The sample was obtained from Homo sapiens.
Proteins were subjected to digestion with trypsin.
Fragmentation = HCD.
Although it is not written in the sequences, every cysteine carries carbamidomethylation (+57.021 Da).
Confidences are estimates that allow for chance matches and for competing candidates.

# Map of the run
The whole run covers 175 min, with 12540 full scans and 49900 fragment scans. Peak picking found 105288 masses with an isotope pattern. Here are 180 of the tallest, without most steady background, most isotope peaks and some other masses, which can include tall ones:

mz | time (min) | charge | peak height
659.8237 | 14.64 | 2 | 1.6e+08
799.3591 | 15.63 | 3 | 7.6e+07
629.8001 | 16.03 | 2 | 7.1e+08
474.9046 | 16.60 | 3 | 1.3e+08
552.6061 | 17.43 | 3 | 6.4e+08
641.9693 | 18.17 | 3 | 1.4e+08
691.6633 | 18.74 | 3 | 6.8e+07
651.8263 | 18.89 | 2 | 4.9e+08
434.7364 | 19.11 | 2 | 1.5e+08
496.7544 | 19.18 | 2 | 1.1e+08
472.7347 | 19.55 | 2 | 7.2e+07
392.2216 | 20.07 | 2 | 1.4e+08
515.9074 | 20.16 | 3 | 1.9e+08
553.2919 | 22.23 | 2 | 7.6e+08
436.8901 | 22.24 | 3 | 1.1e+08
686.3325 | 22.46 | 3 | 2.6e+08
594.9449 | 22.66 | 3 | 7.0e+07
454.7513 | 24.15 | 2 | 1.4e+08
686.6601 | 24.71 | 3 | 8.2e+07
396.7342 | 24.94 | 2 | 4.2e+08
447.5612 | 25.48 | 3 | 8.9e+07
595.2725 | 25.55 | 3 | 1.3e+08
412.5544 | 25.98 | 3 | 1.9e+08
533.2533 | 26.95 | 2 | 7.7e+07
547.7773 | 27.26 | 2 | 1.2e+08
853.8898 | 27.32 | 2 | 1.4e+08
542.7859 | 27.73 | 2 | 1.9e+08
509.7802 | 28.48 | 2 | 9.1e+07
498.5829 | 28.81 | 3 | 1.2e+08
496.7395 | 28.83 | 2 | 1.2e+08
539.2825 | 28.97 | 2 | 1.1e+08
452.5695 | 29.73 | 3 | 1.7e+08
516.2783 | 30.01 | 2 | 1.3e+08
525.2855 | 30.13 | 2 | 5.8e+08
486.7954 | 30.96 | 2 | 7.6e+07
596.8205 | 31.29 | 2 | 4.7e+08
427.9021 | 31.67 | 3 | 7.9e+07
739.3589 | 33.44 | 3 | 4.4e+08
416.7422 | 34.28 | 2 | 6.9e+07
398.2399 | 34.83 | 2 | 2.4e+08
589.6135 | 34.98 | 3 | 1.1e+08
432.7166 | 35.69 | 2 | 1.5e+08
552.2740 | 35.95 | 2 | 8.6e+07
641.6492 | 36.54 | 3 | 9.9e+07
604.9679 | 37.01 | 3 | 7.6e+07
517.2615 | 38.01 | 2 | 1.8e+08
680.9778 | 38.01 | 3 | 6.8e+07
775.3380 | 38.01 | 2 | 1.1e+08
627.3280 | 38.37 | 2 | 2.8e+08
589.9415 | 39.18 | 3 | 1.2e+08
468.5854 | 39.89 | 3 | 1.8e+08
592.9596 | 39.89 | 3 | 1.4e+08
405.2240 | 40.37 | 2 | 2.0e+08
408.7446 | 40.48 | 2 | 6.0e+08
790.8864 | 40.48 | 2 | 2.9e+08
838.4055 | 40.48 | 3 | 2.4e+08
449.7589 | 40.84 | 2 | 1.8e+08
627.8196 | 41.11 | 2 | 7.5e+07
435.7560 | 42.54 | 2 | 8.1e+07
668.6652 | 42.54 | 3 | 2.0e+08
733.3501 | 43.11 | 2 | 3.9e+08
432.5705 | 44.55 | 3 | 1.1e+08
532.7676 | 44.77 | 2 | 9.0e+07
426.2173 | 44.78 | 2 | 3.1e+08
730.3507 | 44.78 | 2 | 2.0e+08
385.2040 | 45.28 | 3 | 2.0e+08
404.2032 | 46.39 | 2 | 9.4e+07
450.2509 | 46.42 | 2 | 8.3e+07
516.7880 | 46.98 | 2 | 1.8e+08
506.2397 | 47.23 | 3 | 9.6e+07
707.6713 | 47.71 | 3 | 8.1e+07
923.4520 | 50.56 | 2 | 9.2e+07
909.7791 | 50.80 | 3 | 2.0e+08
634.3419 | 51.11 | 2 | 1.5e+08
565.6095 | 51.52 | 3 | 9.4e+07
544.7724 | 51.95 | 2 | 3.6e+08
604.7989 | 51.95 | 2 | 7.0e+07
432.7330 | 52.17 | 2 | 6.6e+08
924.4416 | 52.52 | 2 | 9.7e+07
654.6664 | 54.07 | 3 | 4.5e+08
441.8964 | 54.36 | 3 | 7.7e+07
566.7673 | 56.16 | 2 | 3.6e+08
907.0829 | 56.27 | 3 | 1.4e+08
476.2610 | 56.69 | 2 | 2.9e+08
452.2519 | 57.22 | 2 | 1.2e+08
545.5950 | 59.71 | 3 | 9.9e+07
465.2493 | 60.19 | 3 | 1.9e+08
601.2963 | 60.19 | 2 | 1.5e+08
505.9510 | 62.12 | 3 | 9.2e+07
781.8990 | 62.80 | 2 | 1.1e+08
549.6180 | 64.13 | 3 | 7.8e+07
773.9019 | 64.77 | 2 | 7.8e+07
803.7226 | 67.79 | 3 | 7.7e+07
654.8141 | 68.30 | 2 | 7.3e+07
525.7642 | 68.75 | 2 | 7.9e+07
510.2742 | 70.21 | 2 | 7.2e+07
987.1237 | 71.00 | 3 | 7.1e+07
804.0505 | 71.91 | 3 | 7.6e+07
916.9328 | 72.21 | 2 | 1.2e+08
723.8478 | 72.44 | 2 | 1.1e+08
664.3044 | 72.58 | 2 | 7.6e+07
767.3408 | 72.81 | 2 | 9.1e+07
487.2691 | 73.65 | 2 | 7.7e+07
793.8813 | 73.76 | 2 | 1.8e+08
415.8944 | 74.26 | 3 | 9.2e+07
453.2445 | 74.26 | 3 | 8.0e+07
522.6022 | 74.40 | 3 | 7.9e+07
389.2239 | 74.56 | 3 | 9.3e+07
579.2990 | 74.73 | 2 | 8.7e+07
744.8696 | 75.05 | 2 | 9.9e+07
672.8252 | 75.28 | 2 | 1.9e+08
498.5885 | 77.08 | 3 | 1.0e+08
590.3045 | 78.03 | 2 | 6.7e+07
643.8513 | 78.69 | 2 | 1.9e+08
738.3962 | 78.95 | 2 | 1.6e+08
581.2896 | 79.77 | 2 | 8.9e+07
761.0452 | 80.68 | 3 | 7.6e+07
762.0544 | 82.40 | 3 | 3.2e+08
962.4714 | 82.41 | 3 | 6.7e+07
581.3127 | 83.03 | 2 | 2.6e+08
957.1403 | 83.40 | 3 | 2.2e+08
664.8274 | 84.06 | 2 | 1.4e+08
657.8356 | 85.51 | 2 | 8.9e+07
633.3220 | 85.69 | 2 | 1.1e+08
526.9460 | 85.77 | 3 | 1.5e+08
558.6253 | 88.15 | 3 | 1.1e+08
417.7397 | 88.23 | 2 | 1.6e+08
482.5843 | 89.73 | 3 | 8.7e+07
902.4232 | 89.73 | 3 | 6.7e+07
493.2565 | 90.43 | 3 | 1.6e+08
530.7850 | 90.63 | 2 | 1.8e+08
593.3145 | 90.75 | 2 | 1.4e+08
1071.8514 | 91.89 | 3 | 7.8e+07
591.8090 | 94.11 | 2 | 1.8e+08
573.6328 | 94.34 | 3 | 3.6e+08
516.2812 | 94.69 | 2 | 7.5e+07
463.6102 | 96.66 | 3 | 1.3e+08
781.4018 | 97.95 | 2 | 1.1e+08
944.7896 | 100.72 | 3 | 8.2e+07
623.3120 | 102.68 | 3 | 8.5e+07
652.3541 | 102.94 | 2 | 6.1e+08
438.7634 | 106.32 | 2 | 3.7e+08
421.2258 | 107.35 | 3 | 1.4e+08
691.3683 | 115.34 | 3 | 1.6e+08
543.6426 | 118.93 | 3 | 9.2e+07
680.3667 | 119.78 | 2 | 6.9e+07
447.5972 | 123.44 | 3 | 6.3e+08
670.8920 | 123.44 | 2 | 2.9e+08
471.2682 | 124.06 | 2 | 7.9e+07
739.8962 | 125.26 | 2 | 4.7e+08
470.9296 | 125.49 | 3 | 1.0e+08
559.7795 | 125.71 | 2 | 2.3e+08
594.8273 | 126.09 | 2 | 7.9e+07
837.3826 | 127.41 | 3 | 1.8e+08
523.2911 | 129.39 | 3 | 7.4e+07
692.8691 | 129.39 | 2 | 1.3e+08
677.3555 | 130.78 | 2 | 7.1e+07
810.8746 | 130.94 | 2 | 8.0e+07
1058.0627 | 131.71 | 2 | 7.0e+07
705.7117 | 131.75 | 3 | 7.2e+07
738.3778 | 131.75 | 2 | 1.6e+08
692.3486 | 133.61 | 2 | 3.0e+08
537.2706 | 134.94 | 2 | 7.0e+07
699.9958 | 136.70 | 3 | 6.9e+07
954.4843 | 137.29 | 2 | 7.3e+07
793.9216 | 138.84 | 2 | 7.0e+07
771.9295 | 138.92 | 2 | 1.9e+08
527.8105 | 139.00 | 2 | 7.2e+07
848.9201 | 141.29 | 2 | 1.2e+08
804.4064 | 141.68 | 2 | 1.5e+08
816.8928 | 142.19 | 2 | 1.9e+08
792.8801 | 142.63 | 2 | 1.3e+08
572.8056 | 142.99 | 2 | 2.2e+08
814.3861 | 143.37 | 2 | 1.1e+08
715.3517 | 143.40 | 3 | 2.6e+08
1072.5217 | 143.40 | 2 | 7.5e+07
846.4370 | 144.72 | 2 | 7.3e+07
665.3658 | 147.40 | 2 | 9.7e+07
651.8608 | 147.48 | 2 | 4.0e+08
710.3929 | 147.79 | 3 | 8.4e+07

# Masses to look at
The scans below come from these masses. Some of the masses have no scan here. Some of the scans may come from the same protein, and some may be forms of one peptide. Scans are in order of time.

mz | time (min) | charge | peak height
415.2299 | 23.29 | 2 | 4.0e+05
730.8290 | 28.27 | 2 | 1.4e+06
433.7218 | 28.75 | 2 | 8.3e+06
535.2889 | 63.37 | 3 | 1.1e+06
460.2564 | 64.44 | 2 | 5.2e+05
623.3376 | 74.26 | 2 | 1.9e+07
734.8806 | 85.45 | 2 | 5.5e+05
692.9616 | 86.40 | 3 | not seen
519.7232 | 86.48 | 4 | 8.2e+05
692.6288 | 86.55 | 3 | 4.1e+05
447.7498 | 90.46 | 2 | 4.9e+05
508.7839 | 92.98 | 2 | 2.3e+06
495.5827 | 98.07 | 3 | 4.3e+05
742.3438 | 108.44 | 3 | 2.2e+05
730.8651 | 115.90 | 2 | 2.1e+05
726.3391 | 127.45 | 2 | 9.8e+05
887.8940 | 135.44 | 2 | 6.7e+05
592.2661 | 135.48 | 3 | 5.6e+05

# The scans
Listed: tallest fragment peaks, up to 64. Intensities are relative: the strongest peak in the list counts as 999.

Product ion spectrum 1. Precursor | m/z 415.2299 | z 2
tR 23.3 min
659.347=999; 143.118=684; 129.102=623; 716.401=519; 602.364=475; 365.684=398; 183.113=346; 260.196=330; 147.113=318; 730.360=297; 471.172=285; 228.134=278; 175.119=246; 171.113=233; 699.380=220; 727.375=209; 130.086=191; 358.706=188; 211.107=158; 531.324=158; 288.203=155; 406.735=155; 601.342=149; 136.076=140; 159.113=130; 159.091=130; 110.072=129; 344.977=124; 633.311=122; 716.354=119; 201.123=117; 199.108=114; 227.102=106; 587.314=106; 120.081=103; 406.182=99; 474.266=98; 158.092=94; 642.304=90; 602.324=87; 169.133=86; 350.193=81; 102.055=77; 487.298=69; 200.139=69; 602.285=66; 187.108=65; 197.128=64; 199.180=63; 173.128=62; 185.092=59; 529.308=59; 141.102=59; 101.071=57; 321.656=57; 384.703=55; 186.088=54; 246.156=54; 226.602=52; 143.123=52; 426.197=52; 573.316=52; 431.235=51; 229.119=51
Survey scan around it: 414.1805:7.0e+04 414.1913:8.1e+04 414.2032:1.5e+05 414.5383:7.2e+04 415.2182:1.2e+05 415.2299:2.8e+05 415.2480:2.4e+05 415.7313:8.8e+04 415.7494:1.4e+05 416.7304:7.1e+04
Peak identities:
175.12,y1
288.20,y2
474.27,y4
602.32,y5
659.35,y6
171.11,b1
228.13,b2
158.09,y1-NH3
211.11,b2-NH3
143.12,a1
200.14,a2
101.07,immonium Q
102.06,immonium E
Peptide call: [Acetyl]-KGQEGIR
Confidence: 0.95
Other candidates: n/a
Source protein: Putative uncharacterized protein NTM-AS1 (NTM-AS1, Q6ZSK4)

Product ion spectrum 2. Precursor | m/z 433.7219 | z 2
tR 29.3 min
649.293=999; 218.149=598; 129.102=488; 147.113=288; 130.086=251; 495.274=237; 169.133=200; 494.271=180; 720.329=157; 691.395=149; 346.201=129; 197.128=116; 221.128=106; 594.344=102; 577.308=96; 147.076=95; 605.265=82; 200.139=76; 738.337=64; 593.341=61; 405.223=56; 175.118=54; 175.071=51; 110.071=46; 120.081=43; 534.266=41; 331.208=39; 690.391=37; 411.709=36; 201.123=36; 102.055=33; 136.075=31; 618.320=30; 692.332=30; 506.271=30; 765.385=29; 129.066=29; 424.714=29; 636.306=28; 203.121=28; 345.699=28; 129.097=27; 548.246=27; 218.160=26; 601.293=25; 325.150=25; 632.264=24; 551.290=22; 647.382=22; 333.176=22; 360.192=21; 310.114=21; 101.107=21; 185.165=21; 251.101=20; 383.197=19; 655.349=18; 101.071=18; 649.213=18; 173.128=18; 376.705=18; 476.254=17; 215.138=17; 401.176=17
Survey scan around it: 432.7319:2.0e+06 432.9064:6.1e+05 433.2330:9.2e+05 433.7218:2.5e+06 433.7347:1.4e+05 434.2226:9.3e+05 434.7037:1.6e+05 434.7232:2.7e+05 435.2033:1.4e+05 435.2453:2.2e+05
Peak identities:
147.11,y1
218.15,y2
333.18,y3
405.22,b3
534.27,b4
649.29,b5
325.15,b5++
720.33,b6
129.10,y1-H2O
130.09,y1-NH3
200.14,y2-H2O
201.12,y2-NH3
632.26,b5-NH3
506.27,a4
692.33,a6
424.71,p-H2O++
101.11,immonium K
102.06,immonium E
120.08,immonium F
Peptide call: RFTEDAK
Confidence: 0.90
Other candidates: n/a
Source protein: Alpha-1-antichymotrypsin (SERPINA3, P01011)

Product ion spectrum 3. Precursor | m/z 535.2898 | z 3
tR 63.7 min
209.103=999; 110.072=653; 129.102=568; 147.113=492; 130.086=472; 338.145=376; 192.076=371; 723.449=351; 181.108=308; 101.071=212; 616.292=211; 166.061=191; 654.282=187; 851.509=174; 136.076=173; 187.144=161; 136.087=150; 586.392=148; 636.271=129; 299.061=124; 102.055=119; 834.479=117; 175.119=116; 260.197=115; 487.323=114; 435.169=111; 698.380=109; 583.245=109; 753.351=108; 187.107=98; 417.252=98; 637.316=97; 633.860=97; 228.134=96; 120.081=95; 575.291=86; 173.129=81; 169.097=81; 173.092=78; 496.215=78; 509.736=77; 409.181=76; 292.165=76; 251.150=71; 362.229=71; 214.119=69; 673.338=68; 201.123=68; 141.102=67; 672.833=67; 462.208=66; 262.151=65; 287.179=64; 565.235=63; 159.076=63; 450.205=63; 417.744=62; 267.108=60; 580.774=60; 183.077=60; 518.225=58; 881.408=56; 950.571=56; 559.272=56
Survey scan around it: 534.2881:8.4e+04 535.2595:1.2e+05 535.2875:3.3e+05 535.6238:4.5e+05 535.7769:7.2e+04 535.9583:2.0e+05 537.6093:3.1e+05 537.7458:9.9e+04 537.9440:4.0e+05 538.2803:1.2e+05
Peak identities:
147.11,y1
260.20,y2
187.14,y3++
487.32,y4
586.39,y5
723.45,y6
362.23,y6++
851.51,y7
950.57,y8
633.86,y12++
698.38,y13++
209.10,b2
338.15,b3
409.18,b4
496.22,b5
583.25,b6
654.28,b7
753.35,b8
881.41,b9
509.74,b10++
559.27,b11++
616.29,b12++
672.83,b13++
129.10,y1-H2O
130.09,y1-NH3
834.48,y7-NH3
417.74,y7-NH3++
565.24,b6-H2O
636.27,b7-H2O
181.11,a2
159.08,internal AS
214.12,internal VN
228.13,internal VQ
267.11,internal HE
101.07,immonium Q
102.06,immonium E
110.07,immonium H
673.34,b13++ isotope
Peptide call: AHEASSAVQHVNLLK
Confidence: 0.99
Other candidates: n/a
Source protein: TNF receptor-associated factor 3 (TRAF3, Q13114)

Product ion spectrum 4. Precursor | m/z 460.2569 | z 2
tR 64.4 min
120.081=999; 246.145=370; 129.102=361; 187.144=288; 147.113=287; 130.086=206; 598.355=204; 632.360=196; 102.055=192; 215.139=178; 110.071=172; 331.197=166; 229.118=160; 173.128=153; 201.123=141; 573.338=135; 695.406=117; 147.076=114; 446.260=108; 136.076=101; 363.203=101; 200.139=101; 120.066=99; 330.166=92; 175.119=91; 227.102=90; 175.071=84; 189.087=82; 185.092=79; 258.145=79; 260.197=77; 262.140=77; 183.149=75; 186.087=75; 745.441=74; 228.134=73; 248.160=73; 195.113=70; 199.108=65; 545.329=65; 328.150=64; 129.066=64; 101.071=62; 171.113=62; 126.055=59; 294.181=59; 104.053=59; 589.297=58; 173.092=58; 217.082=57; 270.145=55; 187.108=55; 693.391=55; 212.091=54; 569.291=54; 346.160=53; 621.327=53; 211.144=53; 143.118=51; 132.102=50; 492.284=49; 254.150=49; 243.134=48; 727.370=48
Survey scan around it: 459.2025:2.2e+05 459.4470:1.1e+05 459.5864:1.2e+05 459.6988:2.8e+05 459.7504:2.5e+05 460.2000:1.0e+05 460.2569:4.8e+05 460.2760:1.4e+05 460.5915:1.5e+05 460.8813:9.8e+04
Peak identities:
147.11,y1
262.14,y2
446.26,y4
545.33,y5
632.36,y6
745.44,y7
175.07,b2
129.10,y1-H2O
130.09,y1-NH3
270.15,b3-H2O
147.08,a2
Peptide call: SSLSVALDK
Confidence: 0.99
Other candidates: n/a
Source protein: E3 ubiquitin-protein ligase MIB2 (MIB2, Q96AX9)

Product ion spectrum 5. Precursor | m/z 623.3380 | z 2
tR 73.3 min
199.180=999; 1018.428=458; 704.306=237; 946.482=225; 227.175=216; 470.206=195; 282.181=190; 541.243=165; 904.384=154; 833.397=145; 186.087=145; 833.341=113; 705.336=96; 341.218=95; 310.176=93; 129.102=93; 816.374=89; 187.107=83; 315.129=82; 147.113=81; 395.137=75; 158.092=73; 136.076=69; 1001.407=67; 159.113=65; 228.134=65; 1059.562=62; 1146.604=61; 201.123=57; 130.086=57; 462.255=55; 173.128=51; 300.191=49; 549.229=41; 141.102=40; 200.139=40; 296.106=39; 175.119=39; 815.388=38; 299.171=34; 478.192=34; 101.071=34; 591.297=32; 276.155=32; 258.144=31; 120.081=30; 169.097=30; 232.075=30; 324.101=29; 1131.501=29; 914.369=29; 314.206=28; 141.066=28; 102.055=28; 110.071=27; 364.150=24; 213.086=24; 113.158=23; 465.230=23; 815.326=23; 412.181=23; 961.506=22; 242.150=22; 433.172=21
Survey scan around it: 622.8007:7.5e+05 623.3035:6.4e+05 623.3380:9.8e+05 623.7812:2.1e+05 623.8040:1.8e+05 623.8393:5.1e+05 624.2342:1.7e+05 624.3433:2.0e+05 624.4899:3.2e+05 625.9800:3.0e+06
Peak identities:
147.11,y1
276.16,y2
462.26,y4
591.30,y5
705.34,y6
833.40,y7
946.48,y8
1059.56,y9
1146.60,y10
187.11,b2
300.19,b3
129.10,y1-H2O
130.09,y1-NH3
258.14,y2-H2O
815.39,y7-H2O
816.37,y7-NH3
465.23,y8-NH3++
169.10,b2-H2O
282.18,b3-H2O
159.11,a2
314.21,internal SLL
101.07,immonium Q
102.06,immonium E
Peptide call: VSLLQNESVEK
Confidence: 0.99
Other candidates: n/a
Source protein: TNF receptor-associated factor 3 (TRAF3, Q13114)
Probably mixed in: LINAEYACYK (2+, m/z 622.80): b2 227.18, y2 310.18, b3 341.22, y3 470.21, y4 541.24, y5 704.31, y7 904.38, y8 1018.43

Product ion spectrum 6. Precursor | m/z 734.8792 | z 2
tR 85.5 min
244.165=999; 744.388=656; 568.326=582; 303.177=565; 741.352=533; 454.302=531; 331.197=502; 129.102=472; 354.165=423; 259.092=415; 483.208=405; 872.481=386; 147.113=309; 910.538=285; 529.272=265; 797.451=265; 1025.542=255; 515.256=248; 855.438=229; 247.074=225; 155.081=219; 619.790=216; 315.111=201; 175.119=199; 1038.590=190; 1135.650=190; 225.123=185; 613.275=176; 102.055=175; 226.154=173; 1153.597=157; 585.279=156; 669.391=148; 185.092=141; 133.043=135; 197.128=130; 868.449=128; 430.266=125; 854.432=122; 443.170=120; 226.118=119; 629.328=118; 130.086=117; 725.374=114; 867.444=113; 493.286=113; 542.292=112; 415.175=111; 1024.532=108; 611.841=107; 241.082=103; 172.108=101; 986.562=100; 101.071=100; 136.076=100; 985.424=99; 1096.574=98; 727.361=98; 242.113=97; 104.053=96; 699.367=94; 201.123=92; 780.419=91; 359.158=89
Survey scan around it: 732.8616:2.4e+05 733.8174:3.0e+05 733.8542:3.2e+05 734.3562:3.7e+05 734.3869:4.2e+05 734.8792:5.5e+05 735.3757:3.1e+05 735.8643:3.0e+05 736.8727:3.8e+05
Peak identities:
147.11,y1
454.30,y4
669.39,y6
797.45,y7
910.54,y8
1038.59,y10
1135.65,y11
568.33,y11++
611.84,y12++
247.07,b2
129.10,y1-H2O
130.09,y1-NH3
780.42,y7-NH3
226.12,internal PGA
242.11,internal SPG
101.07,immonium Q
104.05,immonium M
Peptide call: MDSPGALQTNPPLK
Confidence: 0.90
Other candidates: MDSPGALQTNPLPK, 0.05
Source protein: TNF receptor-associated factor 3 (TRAF3, Q13114)

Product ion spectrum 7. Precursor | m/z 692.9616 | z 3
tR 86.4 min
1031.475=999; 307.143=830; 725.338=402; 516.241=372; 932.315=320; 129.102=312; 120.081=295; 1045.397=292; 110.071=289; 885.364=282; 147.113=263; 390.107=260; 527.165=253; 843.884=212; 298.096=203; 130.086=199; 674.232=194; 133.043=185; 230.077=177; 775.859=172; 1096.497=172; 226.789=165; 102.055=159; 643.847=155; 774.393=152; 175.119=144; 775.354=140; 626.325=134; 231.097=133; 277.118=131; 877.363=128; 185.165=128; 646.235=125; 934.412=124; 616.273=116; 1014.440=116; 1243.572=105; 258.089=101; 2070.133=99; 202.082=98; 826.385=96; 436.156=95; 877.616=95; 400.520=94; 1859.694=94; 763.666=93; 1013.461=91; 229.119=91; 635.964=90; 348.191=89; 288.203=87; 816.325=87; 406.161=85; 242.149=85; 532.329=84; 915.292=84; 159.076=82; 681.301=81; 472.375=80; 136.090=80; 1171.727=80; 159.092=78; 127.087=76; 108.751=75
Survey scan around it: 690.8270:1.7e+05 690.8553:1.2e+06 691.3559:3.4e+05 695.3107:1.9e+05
Peak identities:
147.11,y1
307.14,y2
774.39,y6
934.41,y7
1031.48,y8
516.24,y8++
775.35,y12++
843.88,y13++
616.27,y14+++
230.08,b2
390.11,b3
527.17,b4
674.23,b5
932.32,b7
1045.40,b8
885.36,b14++
129.10,y1-H2O
130.09,y1-NH3
1013.46,y8-H2O
1014.44,y8-NH3
915.29,b7-NH3
202.08,a2
646.24,a5
258.09,internal PC
277.12,internal FE
298.10,internal CH
406.16,internal FEE
725.34,internal PCVRPD
102.06,immonium E
110.07,immonium H
120.08,immonium F
133.04,immonium C(cam)
775.86,y12++ isotope
Peptide call: NDCHFEELPCVRPDCK via the M+1 peak
Confidence: 0.99
Other candidates: n/a
Source protein: TNF receptor-associated factor 3 (TRAF3, Q13114)

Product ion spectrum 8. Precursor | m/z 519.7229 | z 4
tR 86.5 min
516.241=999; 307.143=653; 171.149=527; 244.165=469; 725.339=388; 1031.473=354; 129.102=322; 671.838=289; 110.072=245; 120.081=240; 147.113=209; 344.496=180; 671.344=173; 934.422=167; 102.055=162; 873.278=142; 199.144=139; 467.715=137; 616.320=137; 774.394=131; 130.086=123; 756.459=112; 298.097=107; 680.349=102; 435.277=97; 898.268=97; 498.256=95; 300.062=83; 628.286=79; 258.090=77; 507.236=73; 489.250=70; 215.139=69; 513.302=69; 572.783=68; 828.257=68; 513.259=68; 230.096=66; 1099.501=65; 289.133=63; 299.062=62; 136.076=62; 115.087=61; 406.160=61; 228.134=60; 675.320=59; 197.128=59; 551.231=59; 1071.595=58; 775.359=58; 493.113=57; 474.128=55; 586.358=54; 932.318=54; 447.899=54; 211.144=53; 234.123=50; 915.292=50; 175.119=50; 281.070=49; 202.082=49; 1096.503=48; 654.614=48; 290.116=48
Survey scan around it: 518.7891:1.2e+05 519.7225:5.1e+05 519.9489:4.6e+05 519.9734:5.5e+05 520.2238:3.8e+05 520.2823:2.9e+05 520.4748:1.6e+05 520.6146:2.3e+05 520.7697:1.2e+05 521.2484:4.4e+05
Peak identities:
147.11,y1
307.14,y2
675.32,y5
774.39,y6
934.42,y7
467.72,y7++
1031.47,y8
516.24,y8++
344.50,y8+++
572.78,y9++
775.36,y12++
654.61,y15+++
932.32,b7
129.10,y1-H2O
130.09,y1-NH3
289.13,y2-H2O
290.12,y2-NH3
507.24,y8-H2O++
915.29,b7-NH3
202.08,a2
211.14,internal LP
230.10,internal PC-CO
258.09,internal PC
298.10,internal CH
406.16,internal FEE
513.26,internal PCVR
725.34,internal PCVRPD
102.06,immonium E
110.07,immonium H
120.08,immonium F
Peptide call: NDCHFEELPCVRPDCK
Confidence: 0.99
Other candidates: n/a
Source protein: TNF receptor-associated factor 3 (TRAF3, Q13114)

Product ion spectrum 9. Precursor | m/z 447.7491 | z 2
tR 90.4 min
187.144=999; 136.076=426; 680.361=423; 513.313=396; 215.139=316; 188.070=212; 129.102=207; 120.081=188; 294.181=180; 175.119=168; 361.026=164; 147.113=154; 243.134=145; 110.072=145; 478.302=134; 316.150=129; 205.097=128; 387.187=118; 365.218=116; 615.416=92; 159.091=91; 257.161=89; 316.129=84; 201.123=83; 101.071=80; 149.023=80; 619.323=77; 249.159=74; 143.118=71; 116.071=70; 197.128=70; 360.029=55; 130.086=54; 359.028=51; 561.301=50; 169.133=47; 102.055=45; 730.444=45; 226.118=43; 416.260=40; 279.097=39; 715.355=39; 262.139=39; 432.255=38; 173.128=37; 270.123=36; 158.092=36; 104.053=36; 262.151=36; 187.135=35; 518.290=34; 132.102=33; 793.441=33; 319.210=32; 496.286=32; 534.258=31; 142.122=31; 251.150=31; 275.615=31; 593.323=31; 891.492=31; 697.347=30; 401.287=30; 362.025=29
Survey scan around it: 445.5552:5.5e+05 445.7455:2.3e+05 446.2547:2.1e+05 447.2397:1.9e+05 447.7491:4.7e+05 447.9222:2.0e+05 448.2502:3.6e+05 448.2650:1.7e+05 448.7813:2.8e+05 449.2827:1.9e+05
Peak identities:
147.11,y1
294.18,y2
365.22,y3
478.30,y4
593.32,y5
680.36,y6
793.44,y7
215.14,b2
129.10,y1-H2O
130.09,y1-NH3
197.13,b2-H2O
187.14,a2
316.15,internal LSD
387.19,internal SDIA
120.08,immonium F
Peptide call: TLSDIAFK
Confidence: 0.99
Other candidates: n/a
Source protein: Guanine nucleotide exchange factor DBS (MCF2L, O15068)

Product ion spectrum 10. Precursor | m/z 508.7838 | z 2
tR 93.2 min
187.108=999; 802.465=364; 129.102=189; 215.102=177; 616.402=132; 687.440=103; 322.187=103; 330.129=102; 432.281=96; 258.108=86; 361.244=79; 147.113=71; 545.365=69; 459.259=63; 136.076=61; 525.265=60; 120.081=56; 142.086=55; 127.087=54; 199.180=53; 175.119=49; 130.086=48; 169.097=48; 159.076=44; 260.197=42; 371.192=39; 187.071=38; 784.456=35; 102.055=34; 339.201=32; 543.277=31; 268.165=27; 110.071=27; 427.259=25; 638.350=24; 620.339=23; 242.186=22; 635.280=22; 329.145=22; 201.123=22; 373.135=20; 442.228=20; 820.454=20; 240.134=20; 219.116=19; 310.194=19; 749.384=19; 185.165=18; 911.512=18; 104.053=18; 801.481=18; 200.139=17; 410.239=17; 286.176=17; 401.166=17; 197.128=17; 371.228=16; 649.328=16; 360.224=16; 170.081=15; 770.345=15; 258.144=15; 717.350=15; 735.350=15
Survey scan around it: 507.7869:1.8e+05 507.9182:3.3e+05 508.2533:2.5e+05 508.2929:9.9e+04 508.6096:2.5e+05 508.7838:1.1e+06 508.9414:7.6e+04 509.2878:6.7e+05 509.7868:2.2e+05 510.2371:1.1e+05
Peak identities: -
Peptide call: unassigned

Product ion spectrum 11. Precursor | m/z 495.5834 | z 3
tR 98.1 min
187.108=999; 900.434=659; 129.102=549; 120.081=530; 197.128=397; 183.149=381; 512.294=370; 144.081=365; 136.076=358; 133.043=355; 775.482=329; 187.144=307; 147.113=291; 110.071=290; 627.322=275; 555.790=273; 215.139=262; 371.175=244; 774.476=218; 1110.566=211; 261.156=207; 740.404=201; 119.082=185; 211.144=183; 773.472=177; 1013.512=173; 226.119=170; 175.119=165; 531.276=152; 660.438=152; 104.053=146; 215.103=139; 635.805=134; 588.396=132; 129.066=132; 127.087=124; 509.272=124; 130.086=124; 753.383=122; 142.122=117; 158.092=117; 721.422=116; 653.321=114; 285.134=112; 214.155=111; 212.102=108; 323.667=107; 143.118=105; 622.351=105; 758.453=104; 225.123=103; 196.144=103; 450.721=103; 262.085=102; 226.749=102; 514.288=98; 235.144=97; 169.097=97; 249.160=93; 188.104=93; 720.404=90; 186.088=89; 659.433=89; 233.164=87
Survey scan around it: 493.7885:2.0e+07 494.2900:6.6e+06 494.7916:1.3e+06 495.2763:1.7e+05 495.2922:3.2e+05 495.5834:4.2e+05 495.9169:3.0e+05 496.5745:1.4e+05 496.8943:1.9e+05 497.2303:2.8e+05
Peak identities:
175.12,y1
512.29,y4
627.32,y5
740.40,y6
900.43,y7
450.72,y7++
1013.51,y8
1110.57,y9
555.79,y9++
635.81,y10++
215.14,b2
158.09,y1-NH3
197.13,b2-H2O
187.14,a2
371.18,internal CPI
110.07,immonium H
133.04,immonium C(cam)
Peptide call: ITCPICIDSHIR
Confidence: 0.99
Other candidates: n/a
Source protein: E3 ubiquitin-protein ligase MIB2 (MIB2, Q96AX9)

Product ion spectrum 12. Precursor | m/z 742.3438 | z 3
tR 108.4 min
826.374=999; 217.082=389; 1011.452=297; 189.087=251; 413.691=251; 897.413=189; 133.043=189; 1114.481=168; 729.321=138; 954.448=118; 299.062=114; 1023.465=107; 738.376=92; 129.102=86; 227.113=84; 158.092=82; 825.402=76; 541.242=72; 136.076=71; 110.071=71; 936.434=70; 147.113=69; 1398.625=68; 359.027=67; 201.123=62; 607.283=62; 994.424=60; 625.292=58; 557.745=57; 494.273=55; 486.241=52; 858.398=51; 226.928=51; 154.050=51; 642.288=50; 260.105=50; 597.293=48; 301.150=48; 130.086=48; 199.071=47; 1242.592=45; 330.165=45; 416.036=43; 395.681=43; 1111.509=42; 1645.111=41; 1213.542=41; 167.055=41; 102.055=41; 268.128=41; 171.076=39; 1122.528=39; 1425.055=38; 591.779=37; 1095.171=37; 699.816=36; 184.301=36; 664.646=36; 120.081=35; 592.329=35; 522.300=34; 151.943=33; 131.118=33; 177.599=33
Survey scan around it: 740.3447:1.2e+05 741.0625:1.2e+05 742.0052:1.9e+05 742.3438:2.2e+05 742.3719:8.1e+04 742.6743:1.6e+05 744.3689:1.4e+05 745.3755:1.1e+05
Peak identities:
147.11,y1
541.24,y4
642.29,y5
729.32,y6
826.37,y7
413.69,y7++
897.41,y8
1011.45,y9
217.08,b2
330.17,b3
625.29,b6
738.38,b7
825.40,b8
954.45,b9
1114.48,b10
557.75,b10++
1213.54,b11
607.28,b11++
1398.63,b13
699.82,b13++
129.10,y1-H2O
130.09,y1-NH3
994.42,y9-NH3
199.07,b2-H2O
936.43,b9-H2O
189.09,a2
597.29,a6
201.12,internal LS
260.11,internal CV
102.06,immonium E
110.07,immonium H
120.08,immonium F
133.04,immonium C(cam)
Peptide call: SELSAHLSECVNAPSTCSFK via the M+1 peak
Confidence: 0.90
Other candidates: n/a
Source protein: TNF receptor-associated factor 3 (TRAF3, Q13114)

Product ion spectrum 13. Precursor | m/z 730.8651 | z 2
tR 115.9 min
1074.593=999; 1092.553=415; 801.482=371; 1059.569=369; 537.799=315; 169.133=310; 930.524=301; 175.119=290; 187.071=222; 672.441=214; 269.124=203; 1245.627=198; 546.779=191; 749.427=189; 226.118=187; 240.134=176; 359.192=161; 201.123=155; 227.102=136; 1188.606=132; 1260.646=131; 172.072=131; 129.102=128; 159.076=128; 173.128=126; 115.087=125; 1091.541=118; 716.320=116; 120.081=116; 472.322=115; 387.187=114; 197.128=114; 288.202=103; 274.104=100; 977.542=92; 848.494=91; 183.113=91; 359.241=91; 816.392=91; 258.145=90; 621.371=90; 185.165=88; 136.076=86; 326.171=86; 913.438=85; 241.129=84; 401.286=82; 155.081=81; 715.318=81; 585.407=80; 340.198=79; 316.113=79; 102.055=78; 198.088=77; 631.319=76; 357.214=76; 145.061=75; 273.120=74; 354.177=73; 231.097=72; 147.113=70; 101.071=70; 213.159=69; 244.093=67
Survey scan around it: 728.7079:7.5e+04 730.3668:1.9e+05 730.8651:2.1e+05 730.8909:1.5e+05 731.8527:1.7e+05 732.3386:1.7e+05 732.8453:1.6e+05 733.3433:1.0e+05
Peak identities:
175.12,y1
288.20,y2
401.29,y3
472.32,y4
585.41,y5
672.44,y6
801.48,y7
930.52,y8
1059.57,y9
1188.61,y10
1245.63,y11
145.06,b2
273.12,b4
198.09,b3-H2O
316.11,internal GEE
102.06,immonium E
Peptide call: GSAGEEEESLAILR
Confidence: 0.99
Other candidates: n/a
Source protein: Guanine nucleotide exchange factor DBS (MCF2L, O15068)

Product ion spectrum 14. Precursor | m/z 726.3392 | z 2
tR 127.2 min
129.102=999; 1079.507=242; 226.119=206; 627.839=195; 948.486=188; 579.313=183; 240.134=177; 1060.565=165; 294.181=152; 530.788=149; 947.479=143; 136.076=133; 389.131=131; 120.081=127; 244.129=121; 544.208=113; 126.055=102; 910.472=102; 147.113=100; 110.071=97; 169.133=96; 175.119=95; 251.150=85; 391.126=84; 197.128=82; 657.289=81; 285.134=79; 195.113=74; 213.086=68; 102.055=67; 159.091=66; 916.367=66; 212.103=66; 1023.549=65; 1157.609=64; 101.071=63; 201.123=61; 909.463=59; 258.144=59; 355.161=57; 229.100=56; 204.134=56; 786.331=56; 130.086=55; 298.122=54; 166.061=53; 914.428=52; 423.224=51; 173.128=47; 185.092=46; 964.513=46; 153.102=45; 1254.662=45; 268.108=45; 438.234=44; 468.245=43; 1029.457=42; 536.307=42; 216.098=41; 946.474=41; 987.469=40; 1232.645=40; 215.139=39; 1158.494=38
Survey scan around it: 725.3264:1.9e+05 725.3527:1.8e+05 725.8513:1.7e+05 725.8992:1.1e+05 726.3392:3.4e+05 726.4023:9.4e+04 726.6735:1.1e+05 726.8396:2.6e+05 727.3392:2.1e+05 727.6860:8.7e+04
Peak identities: -
Peptide call: no reliable match

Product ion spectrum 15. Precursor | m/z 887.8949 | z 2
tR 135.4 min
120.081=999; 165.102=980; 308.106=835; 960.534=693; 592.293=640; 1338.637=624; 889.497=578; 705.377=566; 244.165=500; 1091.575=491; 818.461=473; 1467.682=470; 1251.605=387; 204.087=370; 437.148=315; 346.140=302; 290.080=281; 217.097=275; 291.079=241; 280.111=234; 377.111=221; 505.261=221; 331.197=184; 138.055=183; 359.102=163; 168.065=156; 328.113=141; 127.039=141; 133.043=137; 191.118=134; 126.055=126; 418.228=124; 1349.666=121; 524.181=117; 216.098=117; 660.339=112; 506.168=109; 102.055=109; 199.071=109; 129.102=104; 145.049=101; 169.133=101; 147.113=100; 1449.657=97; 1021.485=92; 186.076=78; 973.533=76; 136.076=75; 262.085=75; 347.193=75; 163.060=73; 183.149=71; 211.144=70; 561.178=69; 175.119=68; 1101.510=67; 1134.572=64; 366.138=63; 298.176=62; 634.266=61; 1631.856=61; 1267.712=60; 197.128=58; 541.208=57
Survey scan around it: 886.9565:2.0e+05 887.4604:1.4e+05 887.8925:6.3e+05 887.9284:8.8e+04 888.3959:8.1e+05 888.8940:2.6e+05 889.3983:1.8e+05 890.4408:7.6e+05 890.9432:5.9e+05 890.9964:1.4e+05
Peak identities:
147.11,y1
244.17,y2
331.20,y3
418.23,y4
505.26,y5
592.29,y6
705.38,y7
818.46,y8
889.50,y9
960.53,y10
1091.58,y11
1251.61,y12
1338.64,y13
1467.68,y14
308.11,b2
437.15,b3
524.18,b4
129.10,y1-H2O
1449.66,y14-H2O
506.17,b4-H2O
280.11,a2
262.09,internal CE-CO
290.08,internal CE
359.10,internal CES-H2O
377.11,internal CES
102.06,immonium E
120.08,immonium F
133.04,immonium C(cam)
Peptide call: FCESCMAALLSSSSPK
Confidence: 0.99
Other candidates: n/a
Source protein: TNF receptor-associated factor 3 (TRAF3, Q13114)

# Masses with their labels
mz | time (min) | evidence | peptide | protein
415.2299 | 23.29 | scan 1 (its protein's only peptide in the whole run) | [Acetyl]-KGQEGIR | NTM-AS1 (rests on one peptide)
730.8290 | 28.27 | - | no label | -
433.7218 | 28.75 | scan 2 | RFTEDAK | SERPINA3
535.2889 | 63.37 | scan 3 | AHEASSAVQHVNLLK | TRAF3
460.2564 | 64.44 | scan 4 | SSLSVALDK | MIB2
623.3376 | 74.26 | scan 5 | VSLLQNESVEK | TRAF3
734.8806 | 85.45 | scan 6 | MDSPGALQTNPPLK | TRAF3
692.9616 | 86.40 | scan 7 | NDCHFEELPCVRPDCK via the M+1 peak | TRAF3
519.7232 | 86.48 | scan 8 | NDCHFEELPCVRPDCK | TRAF3
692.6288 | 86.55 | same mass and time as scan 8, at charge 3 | NDCHFEELPCVRPDCK | TRAF3
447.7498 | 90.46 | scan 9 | TLSDIAFK | MCF2L
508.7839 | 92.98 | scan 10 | no label | -
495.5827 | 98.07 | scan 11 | ITCPICIDSHIR | MIB2
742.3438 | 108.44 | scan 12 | SELSAHLSECVNAPSTCSFK via the M+1 peak | TRAF3
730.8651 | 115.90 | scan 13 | GSAGEEEESLAILR | MCF2L
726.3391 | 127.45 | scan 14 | no label | -
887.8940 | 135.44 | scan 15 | FCESCMAALLSSSSPK | TRAF3
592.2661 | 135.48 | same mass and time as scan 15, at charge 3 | FCESCMAALLSSSSPK | TRAF3

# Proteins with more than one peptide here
- Scans 3, 5, 6, 7, 8, 12 and 15: 6 peptides of TNF receptor-associated factor 3 (TRAF3, Q13114). These scans cover residues 7-20, 72-87, 139-154, 216-235, 250-264 and 274-284 of its 568 residues.
- Scans 4 and 11: 2 peptides of E3 ubiquitin-protein ligase MIB2 (MIB2, Q96AX9). These scans cover residues 414-422 and 909-920 of its 955 residues.
- Scans 9 and 13: 2 peptides of Guanine nucleotide exchange factor DBS (MCF2L, O15068). These scans cover residues 175-182 and 619-632 of its 1137 residues.